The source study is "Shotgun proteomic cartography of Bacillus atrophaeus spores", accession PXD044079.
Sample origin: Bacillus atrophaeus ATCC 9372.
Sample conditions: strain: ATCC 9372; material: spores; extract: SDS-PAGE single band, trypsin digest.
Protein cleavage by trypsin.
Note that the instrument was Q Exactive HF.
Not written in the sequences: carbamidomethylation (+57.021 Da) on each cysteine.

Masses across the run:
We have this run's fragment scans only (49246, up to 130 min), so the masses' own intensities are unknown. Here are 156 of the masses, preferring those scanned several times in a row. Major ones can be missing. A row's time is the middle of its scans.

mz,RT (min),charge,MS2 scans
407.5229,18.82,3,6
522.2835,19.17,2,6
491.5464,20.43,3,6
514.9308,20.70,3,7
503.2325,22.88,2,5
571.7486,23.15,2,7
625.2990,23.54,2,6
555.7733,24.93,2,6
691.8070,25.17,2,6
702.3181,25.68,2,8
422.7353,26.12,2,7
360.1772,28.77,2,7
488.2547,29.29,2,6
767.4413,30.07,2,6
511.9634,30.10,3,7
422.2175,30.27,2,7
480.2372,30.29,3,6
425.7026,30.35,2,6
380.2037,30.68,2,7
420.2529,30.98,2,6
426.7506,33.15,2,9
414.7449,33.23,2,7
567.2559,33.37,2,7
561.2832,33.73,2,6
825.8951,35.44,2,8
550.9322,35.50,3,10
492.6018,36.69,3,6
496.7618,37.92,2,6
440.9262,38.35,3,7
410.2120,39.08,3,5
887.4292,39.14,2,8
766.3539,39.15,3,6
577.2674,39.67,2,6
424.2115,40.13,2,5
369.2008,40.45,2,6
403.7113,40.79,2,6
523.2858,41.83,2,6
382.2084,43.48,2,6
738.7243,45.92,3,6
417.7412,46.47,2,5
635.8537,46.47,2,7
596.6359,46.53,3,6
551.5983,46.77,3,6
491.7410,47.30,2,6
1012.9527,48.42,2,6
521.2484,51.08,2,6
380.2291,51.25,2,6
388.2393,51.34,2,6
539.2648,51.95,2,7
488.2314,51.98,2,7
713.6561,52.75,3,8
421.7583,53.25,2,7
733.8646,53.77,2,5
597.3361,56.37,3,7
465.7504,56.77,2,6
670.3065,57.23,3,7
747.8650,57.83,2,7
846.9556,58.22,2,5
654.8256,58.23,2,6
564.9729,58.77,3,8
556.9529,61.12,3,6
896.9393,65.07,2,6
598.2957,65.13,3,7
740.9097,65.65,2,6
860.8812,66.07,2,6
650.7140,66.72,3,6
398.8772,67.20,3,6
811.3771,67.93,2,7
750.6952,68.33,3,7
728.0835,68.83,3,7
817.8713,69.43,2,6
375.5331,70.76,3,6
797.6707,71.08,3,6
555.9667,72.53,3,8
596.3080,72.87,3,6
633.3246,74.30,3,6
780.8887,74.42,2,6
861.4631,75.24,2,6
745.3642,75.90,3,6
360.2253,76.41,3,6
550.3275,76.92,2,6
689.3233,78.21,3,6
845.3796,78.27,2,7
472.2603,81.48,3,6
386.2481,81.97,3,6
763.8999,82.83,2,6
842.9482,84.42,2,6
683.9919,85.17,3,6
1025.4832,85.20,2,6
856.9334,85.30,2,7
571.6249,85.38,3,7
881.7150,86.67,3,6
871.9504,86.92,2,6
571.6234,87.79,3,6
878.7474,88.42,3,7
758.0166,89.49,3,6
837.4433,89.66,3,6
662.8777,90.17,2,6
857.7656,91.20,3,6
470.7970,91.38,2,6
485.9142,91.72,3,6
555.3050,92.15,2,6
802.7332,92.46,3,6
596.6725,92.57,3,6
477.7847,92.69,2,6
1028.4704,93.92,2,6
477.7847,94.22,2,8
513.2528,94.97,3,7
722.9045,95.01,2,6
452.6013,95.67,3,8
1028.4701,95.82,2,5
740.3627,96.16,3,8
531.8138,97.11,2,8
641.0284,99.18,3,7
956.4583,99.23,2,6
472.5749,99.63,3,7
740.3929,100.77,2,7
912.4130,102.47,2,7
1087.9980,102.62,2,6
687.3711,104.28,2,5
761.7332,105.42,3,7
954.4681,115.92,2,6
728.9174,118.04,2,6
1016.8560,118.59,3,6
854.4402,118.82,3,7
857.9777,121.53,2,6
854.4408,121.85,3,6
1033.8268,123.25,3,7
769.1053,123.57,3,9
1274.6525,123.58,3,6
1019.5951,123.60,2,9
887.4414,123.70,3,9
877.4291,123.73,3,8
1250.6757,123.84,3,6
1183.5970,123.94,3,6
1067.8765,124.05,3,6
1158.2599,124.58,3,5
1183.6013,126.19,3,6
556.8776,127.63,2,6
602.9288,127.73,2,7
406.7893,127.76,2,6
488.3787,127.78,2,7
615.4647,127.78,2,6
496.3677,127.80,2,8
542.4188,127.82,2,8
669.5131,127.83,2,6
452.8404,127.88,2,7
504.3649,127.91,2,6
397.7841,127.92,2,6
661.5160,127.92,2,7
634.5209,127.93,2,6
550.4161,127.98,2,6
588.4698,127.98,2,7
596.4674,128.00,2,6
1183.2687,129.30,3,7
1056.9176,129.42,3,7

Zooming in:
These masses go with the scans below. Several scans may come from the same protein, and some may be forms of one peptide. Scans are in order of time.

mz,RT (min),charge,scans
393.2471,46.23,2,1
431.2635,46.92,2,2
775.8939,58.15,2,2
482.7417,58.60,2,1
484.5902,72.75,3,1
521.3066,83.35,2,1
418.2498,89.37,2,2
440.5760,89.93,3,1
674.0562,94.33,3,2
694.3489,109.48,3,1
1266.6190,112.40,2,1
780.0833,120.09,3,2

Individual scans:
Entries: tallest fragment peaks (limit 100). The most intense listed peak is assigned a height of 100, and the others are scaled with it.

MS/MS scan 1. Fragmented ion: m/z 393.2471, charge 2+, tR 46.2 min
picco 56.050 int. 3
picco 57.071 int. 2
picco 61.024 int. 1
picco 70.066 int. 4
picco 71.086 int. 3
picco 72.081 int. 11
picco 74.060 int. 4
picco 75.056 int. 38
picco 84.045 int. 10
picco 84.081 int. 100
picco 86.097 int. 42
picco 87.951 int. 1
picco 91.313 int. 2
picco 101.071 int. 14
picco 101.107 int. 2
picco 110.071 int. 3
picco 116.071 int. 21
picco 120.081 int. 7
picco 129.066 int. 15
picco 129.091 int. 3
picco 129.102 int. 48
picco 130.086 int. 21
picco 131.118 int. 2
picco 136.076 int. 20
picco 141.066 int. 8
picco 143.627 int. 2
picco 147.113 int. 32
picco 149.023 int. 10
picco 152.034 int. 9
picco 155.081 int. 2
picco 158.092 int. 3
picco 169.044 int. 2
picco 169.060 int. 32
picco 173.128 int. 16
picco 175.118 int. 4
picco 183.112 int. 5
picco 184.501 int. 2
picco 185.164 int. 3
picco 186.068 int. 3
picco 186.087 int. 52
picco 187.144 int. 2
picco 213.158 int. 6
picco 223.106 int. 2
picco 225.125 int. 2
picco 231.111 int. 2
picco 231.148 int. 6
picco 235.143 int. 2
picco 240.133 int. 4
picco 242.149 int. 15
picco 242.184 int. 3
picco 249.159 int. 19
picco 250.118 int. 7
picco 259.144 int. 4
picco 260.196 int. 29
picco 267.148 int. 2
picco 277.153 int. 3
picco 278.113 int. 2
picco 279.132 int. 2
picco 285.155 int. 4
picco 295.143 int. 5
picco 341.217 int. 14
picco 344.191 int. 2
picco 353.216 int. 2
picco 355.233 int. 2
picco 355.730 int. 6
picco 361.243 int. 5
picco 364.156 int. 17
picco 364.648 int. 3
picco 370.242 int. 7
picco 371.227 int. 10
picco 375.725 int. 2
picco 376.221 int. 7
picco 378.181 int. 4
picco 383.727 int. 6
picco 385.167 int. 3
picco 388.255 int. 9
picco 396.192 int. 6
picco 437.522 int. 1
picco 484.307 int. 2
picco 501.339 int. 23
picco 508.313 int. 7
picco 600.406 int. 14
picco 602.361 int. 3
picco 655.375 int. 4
Proposed sequence: GQVLQLK
Match probability: 99%
Protein: Oligopeptide ABC transporter permease (BATR1942_03360, A0ABN3ZBQ8)
Annotated peaks:
84.08: Imm-K-NH3
186.09: b2
129.10: y1-H2O
86.10: Imm-L/I
147.11: y1
169.06: b2-NH3
260.20: y2
501.34: y4
130.09: y1-NH3
341.22: internal QVL
101.07: Imm-Q
600.41: y5
72.08: Imm-V
371.23: y3-NH3
84.05: Imm-Q-NH3
388.26: y3
370.24: y3-H2O
285.16: b3
158.09: a2
242.18: y2-H2O
267.15: b3-H2O
355.23: internal LQL
484.31: y4-NH3
101.11: Imm-K

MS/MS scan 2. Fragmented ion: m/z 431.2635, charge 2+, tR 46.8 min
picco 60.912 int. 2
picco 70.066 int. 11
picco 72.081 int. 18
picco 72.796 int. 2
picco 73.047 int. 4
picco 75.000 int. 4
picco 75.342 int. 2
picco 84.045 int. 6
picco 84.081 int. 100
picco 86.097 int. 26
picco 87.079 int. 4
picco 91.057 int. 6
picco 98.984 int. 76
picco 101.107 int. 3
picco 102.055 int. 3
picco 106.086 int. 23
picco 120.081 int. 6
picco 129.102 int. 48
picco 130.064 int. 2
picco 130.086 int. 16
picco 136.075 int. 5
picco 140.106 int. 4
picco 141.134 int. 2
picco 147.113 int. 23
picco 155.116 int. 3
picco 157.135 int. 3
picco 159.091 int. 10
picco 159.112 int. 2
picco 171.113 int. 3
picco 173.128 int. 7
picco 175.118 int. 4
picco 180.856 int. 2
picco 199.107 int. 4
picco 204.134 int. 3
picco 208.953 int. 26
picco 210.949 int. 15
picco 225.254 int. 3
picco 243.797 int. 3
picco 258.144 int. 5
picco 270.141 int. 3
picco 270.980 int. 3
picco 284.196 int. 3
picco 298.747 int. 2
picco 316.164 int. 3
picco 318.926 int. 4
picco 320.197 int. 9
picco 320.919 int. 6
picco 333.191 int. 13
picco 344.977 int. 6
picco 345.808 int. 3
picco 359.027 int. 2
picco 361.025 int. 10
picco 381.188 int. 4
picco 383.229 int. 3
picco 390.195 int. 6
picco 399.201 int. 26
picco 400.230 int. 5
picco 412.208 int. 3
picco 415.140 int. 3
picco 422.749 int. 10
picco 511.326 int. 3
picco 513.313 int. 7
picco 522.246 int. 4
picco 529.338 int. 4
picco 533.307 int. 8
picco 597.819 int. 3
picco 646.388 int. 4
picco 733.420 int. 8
Proposed sequence: KSLSLWK
Match probability: 99%
Protein: Oligopeptide ABC transporter permease (BATR1942_03360, A0ABN3ZBQ8)
Annotated peaks:
84.08: Imm-K-NH3
129.10: y1-H2O
86.10: Imm-L/I
147.11: y1
130.09: y1-NH3
333.19: y2
159.09: Imm-W
422.75: parent-NH3^2
733.42: y6
533.31: y4
646.39: y5
199.11: b2-NH3
529.34: b5
316.16: y2-NH3
101.11: a1
511.33: b5-H2O

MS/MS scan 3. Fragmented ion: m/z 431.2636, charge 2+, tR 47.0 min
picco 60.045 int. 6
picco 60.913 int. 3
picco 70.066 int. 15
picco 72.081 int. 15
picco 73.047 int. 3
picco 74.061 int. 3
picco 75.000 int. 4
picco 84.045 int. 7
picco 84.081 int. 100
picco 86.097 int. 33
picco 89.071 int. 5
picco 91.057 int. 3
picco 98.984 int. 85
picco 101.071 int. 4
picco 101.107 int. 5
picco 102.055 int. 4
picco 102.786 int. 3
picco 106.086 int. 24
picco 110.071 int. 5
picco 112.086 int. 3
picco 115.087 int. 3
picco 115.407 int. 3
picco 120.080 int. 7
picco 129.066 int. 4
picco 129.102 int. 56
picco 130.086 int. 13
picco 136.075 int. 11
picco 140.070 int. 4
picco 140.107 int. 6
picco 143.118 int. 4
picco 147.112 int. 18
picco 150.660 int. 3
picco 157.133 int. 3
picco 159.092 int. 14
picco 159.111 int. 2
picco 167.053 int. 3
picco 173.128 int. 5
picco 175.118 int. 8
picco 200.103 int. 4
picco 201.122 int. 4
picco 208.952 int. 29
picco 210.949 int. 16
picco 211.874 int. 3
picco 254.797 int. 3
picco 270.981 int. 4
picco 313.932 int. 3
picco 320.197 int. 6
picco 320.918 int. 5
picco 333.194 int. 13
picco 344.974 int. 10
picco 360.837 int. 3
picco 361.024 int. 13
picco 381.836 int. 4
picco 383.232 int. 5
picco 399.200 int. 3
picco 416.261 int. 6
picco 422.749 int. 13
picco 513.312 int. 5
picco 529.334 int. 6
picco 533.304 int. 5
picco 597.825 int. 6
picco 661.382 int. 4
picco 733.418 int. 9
The same precursor as scan 2 and at about the same time. Recurring here: that scan's b5, y1, y2, y4 and y6.
Proposed sequence: KSLSLWK
Match probability: 95%
Protein: Oligopeptide ABC transporter permease (BATR1942_03360, A0ABN3ZBQ8)
Annotated peaks:
84.08: Imm-K-NH3
129.10: y1-H2O
86.10: Imm-L/I
147.11: y1
159.09: Imm-W
333.19: y2
422.75: parent-NH3^2
130.09: y1-NH3
733.42: y6
60.05: Imm-S
529.33: b5
101.11: a1
533.30: y4

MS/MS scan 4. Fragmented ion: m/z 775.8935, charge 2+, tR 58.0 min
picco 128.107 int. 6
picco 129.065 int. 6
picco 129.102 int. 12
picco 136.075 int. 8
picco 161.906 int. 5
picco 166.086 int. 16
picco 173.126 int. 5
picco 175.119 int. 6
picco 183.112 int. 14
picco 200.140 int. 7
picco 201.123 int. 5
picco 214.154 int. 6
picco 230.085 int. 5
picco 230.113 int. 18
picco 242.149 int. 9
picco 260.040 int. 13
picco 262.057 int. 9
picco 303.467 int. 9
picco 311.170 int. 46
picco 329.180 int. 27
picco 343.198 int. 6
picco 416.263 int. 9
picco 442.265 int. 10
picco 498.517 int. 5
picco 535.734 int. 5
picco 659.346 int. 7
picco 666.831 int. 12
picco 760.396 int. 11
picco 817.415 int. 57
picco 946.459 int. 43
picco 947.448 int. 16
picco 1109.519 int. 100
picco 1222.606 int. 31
Proposed sequence: VTQIYEGTNEIQR
Match probability: 99%
Protein: Short chain acyl-CoA dehydrogenase (BATR1942_10380, A0ABN3ZBW4)
Annotated peaks:
1109.52: y9
817.42: y7
311.17: b3-H2O
946.46: y8
1222.61: y10
329.18: b3
230.11: internal TQ
183.11: b2-H2O
666.83: y11-H2O^2
760.40: y6
442.27: b4
242.15: internal QI
416.26: y3
136.08: Imm-Y
659.35: y5
175.12: y1
214.15: internal QI-CO
343.20: internal TQI
201.12: b2
173.13: a2

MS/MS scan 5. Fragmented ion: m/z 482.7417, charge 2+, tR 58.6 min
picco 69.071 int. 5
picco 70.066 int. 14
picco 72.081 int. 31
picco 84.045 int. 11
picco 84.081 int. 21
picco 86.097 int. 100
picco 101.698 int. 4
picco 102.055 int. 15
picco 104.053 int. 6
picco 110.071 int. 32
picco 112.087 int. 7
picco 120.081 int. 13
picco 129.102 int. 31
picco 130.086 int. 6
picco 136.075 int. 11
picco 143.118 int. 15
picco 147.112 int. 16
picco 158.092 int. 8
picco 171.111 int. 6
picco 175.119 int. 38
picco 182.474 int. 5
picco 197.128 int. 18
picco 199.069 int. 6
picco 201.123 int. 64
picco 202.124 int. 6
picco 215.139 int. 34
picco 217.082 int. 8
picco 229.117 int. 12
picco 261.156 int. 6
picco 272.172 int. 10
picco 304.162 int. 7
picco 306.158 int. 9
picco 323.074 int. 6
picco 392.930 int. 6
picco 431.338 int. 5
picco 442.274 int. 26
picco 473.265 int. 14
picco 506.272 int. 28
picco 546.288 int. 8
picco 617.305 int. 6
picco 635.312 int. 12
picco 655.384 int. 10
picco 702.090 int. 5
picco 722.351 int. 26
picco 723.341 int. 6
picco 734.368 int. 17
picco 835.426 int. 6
Proposed sequence: ELSESLMR
Match probability: 99%
Protein: Site-specific DNA-binding protein (BATR1942_18560, A0ABN3ZFH8)
Annotated peaks:
86.10: Imm-L/I
175.12: y1
215.14: a2
506.27: y4
722.35: y6
102.06: a1
635.31: y5
84.05: Imm-E-H2O
306.16: y2
158.09: y1-NH3
112.09: Imm-R-NH3
617.31: y5-H2O
835.43: y7
104.05: Imm-M

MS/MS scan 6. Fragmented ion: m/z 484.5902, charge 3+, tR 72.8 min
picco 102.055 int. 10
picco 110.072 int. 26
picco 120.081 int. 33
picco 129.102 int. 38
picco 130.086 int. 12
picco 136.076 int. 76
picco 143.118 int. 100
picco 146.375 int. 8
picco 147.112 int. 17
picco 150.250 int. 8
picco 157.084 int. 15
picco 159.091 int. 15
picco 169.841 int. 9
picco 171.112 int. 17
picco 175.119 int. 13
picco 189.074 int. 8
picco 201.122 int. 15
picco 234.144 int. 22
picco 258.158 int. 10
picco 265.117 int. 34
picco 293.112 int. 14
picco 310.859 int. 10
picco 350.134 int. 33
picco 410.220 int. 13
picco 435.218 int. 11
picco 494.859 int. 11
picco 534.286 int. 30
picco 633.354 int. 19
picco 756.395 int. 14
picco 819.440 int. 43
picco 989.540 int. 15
Proposed sequence: GIYEGIWVGKDSK
Match probability: 99%
Protein: non-reducing end alpha-L-arabinofuranosidase (BATR1942_12015, A0ABM5LZJ5)
Annotated peaks:
143.12: a2
136.08: Imm-Y
819.44: y7
129.10: y1-H2O
265.12: internal YE-CO
350.13: internal YEG
534.29: y5
234.14: y2
633.35: y6
147.11: y1
171.11: b2
989.54: y9
159.09: Imm-W
293.11: internal YE
410.22: y7^2
130.09: y1-NH3
102.06: Imm-E

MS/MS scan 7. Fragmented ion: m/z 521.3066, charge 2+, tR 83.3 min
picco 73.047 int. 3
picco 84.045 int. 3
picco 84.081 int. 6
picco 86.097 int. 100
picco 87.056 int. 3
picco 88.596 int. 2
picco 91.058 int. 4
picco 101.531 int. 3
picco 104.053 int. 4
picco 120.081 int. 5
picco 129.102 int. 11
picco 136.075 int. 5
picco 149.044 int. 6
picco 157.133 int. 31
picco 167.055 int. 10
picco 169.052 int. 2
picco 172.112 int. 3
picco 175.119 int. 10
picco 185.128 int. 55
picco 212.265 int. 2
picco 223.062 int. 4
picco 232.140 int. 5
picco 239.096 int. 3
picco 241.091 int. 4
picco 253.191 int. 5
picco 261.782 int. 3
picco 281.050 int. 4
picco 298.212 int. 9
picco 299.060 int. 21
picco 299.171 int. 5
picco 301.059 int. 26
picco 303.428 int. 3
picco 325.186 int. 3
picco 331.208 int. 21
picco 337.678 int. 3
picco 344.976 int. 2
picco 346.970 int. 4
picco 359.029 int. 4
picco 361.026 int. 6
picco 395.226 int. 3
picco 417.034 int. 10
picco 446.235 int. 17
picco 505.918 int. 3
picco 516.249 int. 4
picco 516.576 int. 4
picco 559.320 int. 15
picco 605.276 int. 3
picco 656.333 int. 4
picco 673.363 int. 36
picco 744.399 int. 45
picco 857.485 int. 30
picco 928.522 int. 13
Proposed sequence: IALANLDVGR
Match probability: 99%
Protein: Short chain acyl-CoA dehydrogenase (BATR1942_10380, A0ABN3ZBW4)
Annotated peaks:
86.10: Imm-L/I
185.13: b2
744.40: y7
673.36: y6
157.13: a2
857.49: y8
331.21: y3
446.24: y4
559.32: y5
928.52: y9
175.12: y1
298.21: b3
299.17: internal LAN
232.14: y2
656.33: y6-NH3
87.06: Imm-N

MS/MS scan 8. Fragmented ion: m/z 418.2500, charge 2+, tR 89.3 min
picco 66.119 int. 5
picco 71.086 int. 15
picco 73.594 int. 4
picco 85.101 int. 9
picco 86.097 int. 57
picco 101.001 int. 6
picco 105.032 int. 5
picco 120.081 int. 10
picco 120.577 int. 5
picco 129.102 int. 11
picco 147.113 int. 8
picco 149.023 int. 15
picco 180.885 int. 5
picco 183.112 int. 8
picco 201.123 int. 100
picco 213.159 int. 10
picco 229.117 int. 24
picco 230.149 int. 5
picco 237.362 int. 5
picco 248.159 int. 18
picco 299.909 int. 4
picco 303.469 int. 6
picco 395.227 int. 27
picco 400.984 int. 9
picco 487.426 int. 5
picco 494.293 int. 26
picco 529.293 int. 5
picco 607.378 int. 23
Proposed sequence: DLIVFTK
Match probability: 99%
Protein: Bacterial Pleckstrin homology domain-containing protein (BATR1942_03875, A0ABM5LV48)
Annotated peaks:
201.12: a2
86.10: Imm-L/I
395.23: y3
494.29: y4
229.12: b2
607.38: y5
248.16: y2
129.10: y1-H2O
213.16: internal IV
120.08: Imm-F
147.11: y1
230.15: y2-H2O

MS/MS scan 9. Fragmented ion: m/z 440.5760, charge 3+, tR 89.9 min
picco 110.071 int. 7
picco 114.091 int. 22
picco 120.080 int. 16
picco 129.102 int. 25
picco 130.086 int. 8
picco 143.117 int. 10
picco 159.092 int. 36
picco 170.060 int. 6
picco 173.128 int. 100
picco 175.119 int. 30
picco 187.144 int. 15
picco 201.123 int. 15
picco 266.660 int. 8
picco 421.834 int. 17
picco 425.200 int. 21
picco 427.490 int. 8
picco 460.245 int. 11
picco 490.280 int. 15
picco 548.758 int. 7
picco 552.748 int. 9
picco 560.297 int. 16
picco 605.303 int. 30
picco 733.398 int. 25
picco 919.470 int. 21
Proposed sequence: SLSLWKDAMLR
Match probability: 99%
Protein: Oligopeptide ABC transporter permease (BATR1942_03360, A0ABN3ZBQ8)
Annotated peaks:
173.13: a2
159.09: Imm-W
175.12: y1
605.30: y5
733.40: y6
919.47: y7
560.30: y9^2
201.12: b2
490.28: y4
460.25: y7^2

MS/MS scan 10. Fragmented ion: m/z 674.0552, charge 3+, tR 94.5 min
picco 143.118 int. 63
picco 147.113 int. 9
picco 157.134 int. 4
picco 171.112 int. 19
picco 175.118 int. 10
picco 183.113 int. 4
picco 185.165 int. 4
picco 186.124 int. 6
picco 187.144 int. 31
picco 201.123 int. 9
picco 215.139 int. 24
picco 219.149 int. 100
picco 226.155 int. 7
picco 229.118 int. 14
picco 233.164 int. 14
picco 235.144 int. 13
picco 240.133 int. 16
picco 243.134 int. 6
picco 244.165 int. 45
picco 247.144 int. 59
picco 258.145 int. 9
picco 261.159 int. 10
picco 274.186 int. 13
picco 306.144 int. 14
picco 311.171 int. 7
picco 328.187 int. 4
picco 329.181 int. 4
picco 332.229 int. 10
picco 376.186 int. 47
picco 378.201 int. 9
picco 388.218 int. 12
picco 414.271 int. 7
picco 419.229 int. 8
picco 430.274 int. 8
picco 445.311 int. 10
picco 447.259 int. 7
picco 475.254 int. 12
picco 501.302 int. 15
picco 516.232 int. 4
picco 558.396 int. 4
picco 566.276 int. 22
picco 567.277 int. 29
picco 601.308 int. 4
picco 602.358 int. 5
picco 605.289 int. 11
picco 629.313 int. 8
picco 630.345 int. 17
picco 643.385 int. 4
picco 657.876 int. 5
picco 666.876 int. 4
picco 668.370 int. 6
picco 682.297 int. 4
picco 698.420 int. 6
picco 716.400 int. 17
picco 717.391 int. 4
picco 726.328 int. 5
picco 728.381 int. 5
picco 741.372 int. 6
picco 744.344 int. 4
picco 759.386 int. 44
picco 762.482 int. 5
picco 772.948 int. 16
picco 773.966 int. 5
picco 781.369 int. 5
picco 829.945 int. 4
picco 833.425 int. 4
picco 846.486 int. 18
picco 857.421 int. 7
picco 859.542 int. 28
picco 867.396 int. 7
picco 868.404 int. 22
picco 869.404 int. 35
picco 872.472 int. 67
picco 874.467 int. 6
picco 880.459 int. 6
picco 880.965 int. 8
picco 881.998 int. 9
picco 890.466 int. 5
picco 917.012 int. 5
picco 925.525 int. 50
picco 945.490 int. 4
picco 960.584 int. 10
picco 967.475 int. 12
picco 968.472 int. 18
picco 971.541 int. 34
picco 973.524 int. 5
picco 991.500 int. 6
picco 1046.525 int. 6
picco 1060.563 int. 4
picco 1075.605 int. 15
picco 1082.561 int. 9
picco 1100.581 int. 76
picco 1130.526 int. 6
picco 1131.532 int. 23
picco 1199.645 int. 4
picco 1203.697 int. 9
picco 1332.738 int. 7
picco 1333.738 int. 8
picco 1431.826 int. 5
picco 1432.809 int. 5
Proposed sequence: GISAFIVEKDTPGFIIGKK
Match probability: 99%
Protein: Short chain acyl-CoA dehydrogenase (BATR1942_10380, A0ABN3ZBW4)
Annotated peaks:
143.12: a2
925.53: y17^2
859.54: y8
171.11: b2
846.49: y15^2
716.40: y13^2
240.13: b3-H2O
772.95: y14^2
1075.61: y10
306.14: internal SAF
960.58: y9
332.23: y3
445.31: y4
1203.70: y11
147.11: y1
882.00: y16^2
258.15: b3
430.27: y8^2
419.23: internal ISAF
1333.74: y12 13C
311.17: b4-H2O
1332.74: y12
668.37: parent-NH3^3
602.36: y11^2
762.48: y7
1431.83: y13
657.88: y12-H2O^2
917.01: y17-NH3^2
558.40: y5
1060.56: b10
329.18: b4
666.88: y12^2
Likely co-fragmented peptide: FVEVLEESGLPK, 2+, precursor 673.86. Ions: y2 244.17, b2 247.14, b3 376.19, y4 414.27, b4 475.25, y5 501.30, y6 630.35, y7 759.39, y8 872.47, y9 971.54, y10 1100.58, y11 1199.65

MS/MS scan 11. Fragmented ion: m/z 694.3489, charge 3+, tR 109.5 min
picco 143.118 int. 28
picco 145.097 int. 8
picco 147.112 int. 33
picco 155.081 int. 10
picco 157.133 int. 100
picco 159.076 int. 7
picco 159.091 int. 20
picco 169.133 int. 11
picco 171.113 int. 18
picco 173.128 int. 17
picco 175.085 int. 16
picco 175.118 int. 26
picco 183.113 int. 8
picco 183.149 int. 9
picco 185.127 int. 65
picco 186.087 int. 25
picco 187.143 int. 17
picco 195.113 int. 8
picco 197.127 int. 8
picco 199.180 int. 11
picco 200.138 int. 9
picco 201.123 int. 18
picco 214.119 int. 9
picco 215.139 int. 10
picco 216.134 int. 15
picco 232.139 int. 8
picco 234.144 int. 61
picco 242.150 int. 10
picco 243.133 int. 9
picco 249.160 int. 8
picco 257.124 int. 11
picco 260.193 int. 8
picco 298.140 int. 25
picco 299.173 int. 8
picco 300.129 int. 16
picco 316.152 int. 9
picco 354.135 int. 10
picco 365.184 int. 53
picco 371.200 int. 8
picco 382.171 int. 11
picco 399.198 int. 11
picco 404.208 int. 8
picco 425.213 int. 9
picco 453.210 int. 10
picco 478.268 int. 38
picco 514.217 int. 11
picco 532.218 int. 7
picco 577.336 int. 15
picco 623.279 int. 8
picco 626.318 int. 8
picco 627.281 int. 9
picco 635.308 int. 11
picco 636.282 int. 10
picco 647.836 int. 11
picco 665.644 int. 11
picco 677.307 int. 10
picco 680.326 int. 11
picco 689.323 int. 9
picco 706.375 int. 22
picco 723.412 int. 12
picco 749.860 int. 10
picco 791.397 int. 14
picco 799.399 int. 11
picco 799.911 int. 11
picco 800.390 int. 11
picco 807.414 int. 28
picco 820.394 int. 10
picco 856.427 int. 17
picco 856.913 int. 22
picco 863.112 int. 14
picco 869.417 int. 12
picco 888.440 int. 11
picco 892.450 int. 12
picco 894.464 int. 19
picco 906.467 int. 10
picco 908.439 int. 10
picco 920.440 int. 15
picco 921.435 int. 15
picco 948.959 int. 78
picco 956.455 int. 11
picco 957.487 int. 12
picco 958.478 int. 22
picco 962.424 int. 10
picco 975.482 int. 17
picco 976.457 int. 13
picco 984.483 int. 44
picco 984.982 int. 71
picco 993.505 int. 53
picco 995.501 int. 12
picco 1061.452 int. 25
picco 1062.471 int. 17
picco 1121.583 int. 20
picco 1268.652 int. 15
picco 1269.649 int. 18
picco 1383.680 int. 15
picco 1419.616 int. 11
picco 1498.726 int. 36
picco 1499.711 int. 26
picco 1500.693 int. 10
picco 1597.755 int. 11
Proposed sequence: IAGGANVDDFKWTEVLMSK
Match probability: 99%
Protein: non-reducing end alpha-L-arabinofuranosidase (BATR1942_12015, A0ABM5LZJ5)
Annotated peaks:
157.13: a2
948.96: y17^2
984.98: y18^2 13C
185.13: b2
234.14: y2
993.51: y8
365.18: y3
984.48: y18^2
478.27: y4
1498.73: y12
147.11: y1
807.41: y7
186.09: internal AN
706.38: y6
1121.58: y9
159.09: Imm-W
1269.65: y10 13C
975.48: y8-H2O
856.43: y14^2
300.13: internal GGAN
1268.65: y10
1383.68: y11
216.13: y2-H2O
920.44: y16^2
577.34: y5
680.33: b8-H2O
799.40: y13^2
257.12: internal AGGA
749.86: y12^2
242.15: b3
214.12: internal NV
299.17: b4
626.32: y10-NH3^2

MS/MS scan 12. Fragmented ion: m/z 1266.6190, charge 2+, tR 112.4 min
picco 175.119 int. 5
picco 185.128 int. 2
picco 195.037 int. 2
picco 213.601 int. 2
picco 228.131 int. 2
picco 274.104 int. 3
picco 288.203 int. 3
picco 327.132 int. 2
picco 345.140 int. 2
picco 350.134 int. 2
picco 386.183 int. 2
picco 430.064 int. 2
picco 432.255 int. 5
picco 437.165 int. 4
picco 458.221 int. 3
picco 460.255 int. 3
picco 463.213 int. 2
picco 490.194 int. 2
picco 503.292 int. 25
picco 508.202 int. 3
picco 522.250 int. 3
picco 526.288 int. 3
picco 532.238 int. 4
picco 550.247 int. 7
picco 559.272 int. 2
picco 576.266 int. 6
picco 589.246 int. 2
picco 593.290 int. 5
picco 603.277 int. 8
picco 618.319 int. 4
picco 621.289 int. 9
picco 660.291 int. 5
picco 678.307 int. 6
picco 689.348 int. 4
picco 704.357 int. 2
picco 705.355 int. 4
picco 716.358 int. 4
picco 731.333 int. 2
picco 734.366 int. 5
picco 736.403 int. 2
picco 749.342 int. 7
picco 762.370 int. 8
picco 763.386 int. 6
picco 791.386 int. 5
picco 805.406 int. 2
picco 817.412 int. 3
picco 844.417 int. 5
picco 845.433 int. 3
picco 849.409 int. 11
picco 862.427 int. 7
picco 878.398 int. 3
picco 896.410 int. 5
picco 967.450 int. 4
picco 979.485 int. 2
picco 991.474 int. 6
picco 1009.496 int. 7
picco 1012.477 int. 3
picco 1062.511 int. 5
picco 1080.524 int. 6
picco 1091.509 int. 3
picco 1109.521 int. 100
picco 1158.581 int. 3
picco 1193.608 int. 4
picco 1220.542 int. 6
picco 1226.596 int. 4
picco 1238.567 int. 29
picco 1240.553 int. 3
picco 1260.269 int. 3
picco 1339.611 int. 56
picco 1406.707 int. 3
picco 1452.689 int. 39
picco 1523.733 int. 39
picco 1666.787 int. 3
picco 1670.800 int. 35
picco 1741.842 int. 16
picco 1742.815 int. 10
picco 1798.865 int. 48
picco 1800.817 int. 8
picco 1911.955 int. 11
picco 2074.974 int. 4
Proposed sequence: LASGEYLGAFALTEPYSGSDAGSIR
Match probability: 99%
Protein: Short chain acyl-CoA dehydrogenase (BATR1942_10380, A0ABN3ZBW4)
Annotated peaks:
1109.52: y11
1339.61: y13
1798.87: y18
1452.69: y14
1523.73: y15
1670.80: y16
1238.57: y12
503.29: y5
1741.84: y17
1911.96: y19
849.41: y9
621.29: b6
762.37: y8
603.28: b6-H2O
862.43: b9
1009.50: b10
1080.52: b11
1220.54: y12-H2O
991.47: b10-H2O
1062.51: b11-H2O
432.26: y4
175.12: y1
593.29: a6
791.39: b8
734.37: b7
844.42: b9-H2O
716.36: b7-H2O
2074.97: y20
705.36: y7
1193.61: b12
437.17: internal SGEY
618.32: y6
1091.51: y11-H2O
458.22: b5
274.10: internal SGE
288.20: y2
1012.48: y10
350.13: internal GEY
345.14: internal ASGE
185.13: b2

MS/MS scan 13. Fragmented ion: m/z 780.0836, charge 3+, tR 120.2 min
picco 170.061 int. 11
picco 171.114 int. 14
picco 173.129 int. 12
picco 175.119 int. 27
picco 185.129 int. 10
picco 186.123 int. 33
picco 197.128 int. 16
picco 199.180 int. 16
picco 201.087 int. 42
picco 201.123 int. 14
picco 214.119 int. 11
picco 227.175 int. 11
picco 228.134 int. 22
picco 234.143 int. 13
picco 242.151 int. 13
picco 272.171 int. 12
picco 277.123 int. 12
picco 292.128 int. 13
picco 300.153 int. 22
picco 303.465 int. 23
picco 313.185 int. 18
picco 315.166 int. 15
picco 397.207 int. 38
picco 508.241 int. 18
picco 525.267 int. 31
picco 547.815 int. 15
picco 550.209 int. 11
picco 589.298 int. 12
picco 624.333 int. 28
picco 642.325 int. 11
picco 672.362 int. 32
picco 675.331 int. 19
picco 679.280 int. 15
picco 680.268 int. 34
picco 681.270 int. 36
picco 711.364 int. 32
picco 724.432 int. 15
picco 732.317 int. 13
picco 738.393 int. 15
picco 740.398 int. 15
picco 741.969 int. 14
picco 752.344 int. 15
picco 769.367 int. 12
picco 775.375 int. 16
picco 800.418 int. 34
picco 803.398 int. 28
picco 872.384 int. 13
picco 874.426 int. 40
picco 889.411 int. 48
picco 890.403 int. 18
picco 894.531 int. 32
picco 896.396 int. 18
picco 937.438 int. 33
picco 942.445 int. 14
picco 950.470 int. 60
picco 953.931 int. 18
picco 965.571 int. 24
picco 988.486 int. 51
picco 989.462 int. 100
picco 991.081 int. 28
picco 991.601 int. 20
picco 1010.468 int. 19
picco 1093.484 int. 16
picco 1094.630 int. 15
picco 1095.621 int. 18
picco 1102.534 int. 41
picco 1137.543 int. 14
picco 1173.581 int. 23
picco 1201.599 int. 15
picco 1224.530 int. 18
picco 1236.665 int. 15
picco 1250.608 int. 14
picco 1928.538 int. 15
Proposed sequence: IGIAAQGLGIAEAALDYSVQYSK
Match probability: 99%
Protein: Short chain acyl-CoA dehydrogenase (BATR1942_10380, A0ABN3ZBW4)
Annotated peaks:
989.46: y8
1102.53: y9
874.43: y7
397.21: y3
894.53: b10
711.36: y6
525.27: y4
624.33: y5
965.57: b11
1173.58: y10
228.13: internal GLG
300.15: internal ALD
313.19: internal GIAA
508.24: y4-NH3
1094.63: b12
315.17: internal SVQ
724.43: b8
171.11: b2
242.15: internal GIA
234.14: y2

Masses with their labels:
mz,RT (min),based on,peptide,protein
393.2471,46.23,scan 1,GQVLQLK,Oligopeptide ABC transporter permease (A0ABN3ZBQ8)
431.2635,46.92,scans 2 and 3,KSLSLWK,Oligopeptide ABC transporter permease (A0ABN3ZBQ8)
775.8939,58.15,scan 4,VTQIYEGTNEIQR,Short chain acyl-CoA dehydrogenase (A0ABN3ZBW4)
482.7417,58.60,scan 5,ELSESLMR,Site-specific DNA-binding protein (A0ABN3ZFH8)
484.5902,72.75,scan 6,GIYEGIWVGKDSK,non-reducing end alpha-L-arabinofuranosidase (A0ABM5LZJ5)
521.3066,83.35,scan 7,IALANLDVGR,Short chain acyl-CoA dehydrogenase (A0ABN3ZBW4)
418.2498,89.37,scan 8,DLIVFTK,Bacterial Pleckstrin homology domain-containing protein (A0ABM5LV48)
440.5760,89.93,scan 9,SLSLWKDAMLR,Oligopeptide ABC transporter permease (A0ABN3ZBQ8)
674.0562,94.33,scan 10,GISAFIVEKDTPGFIIGKK,Short chain acyl-CoA dehydrogenase (A0ABN3ZBW4)
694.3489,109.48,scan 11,IAGGANVDDFKWTEVLMSK,non-reducing end alpha-L-arabinofuranosidase (A0ABM5LZJ5)
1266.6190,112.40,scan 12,LASGEYLGAFALTEPYSGSDAGSIR,Short chain acyl-CoA dehydrogenase (A0ABN3ZBW4)
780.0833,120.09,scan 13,IGIAAQGLGIAEAALDYSVQYSK,Short chain acyl-CoA dehydrogenase (A0ABN3ZBW4)

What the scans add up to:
- Scans 1, 2, 3 and 9: 3 peptides of Oligopeptide ABC transporter permease (BATR1942_03360, A0ABN3ZBQ8). These scans cover residues 25-36 and 187-193 of its 305 residues.
- Scans 4, 7, 10, 12 and 13: 5 peptides of Short chain acyl-CoA dehydrogenase (BATR1942_10380, A0ABN3ZBW4). These scans cover residues 112-136, 178-196, 232-264 and 356-368 of its 377 residues.
- Scans 6 and 11: 2 peptides of non-reducing end alpha-L-arabinofuranosidase (BATR1942_12015, A0ABM5LZJ5). These scans cover residues 32-44 and 207-225 of its 493 residues.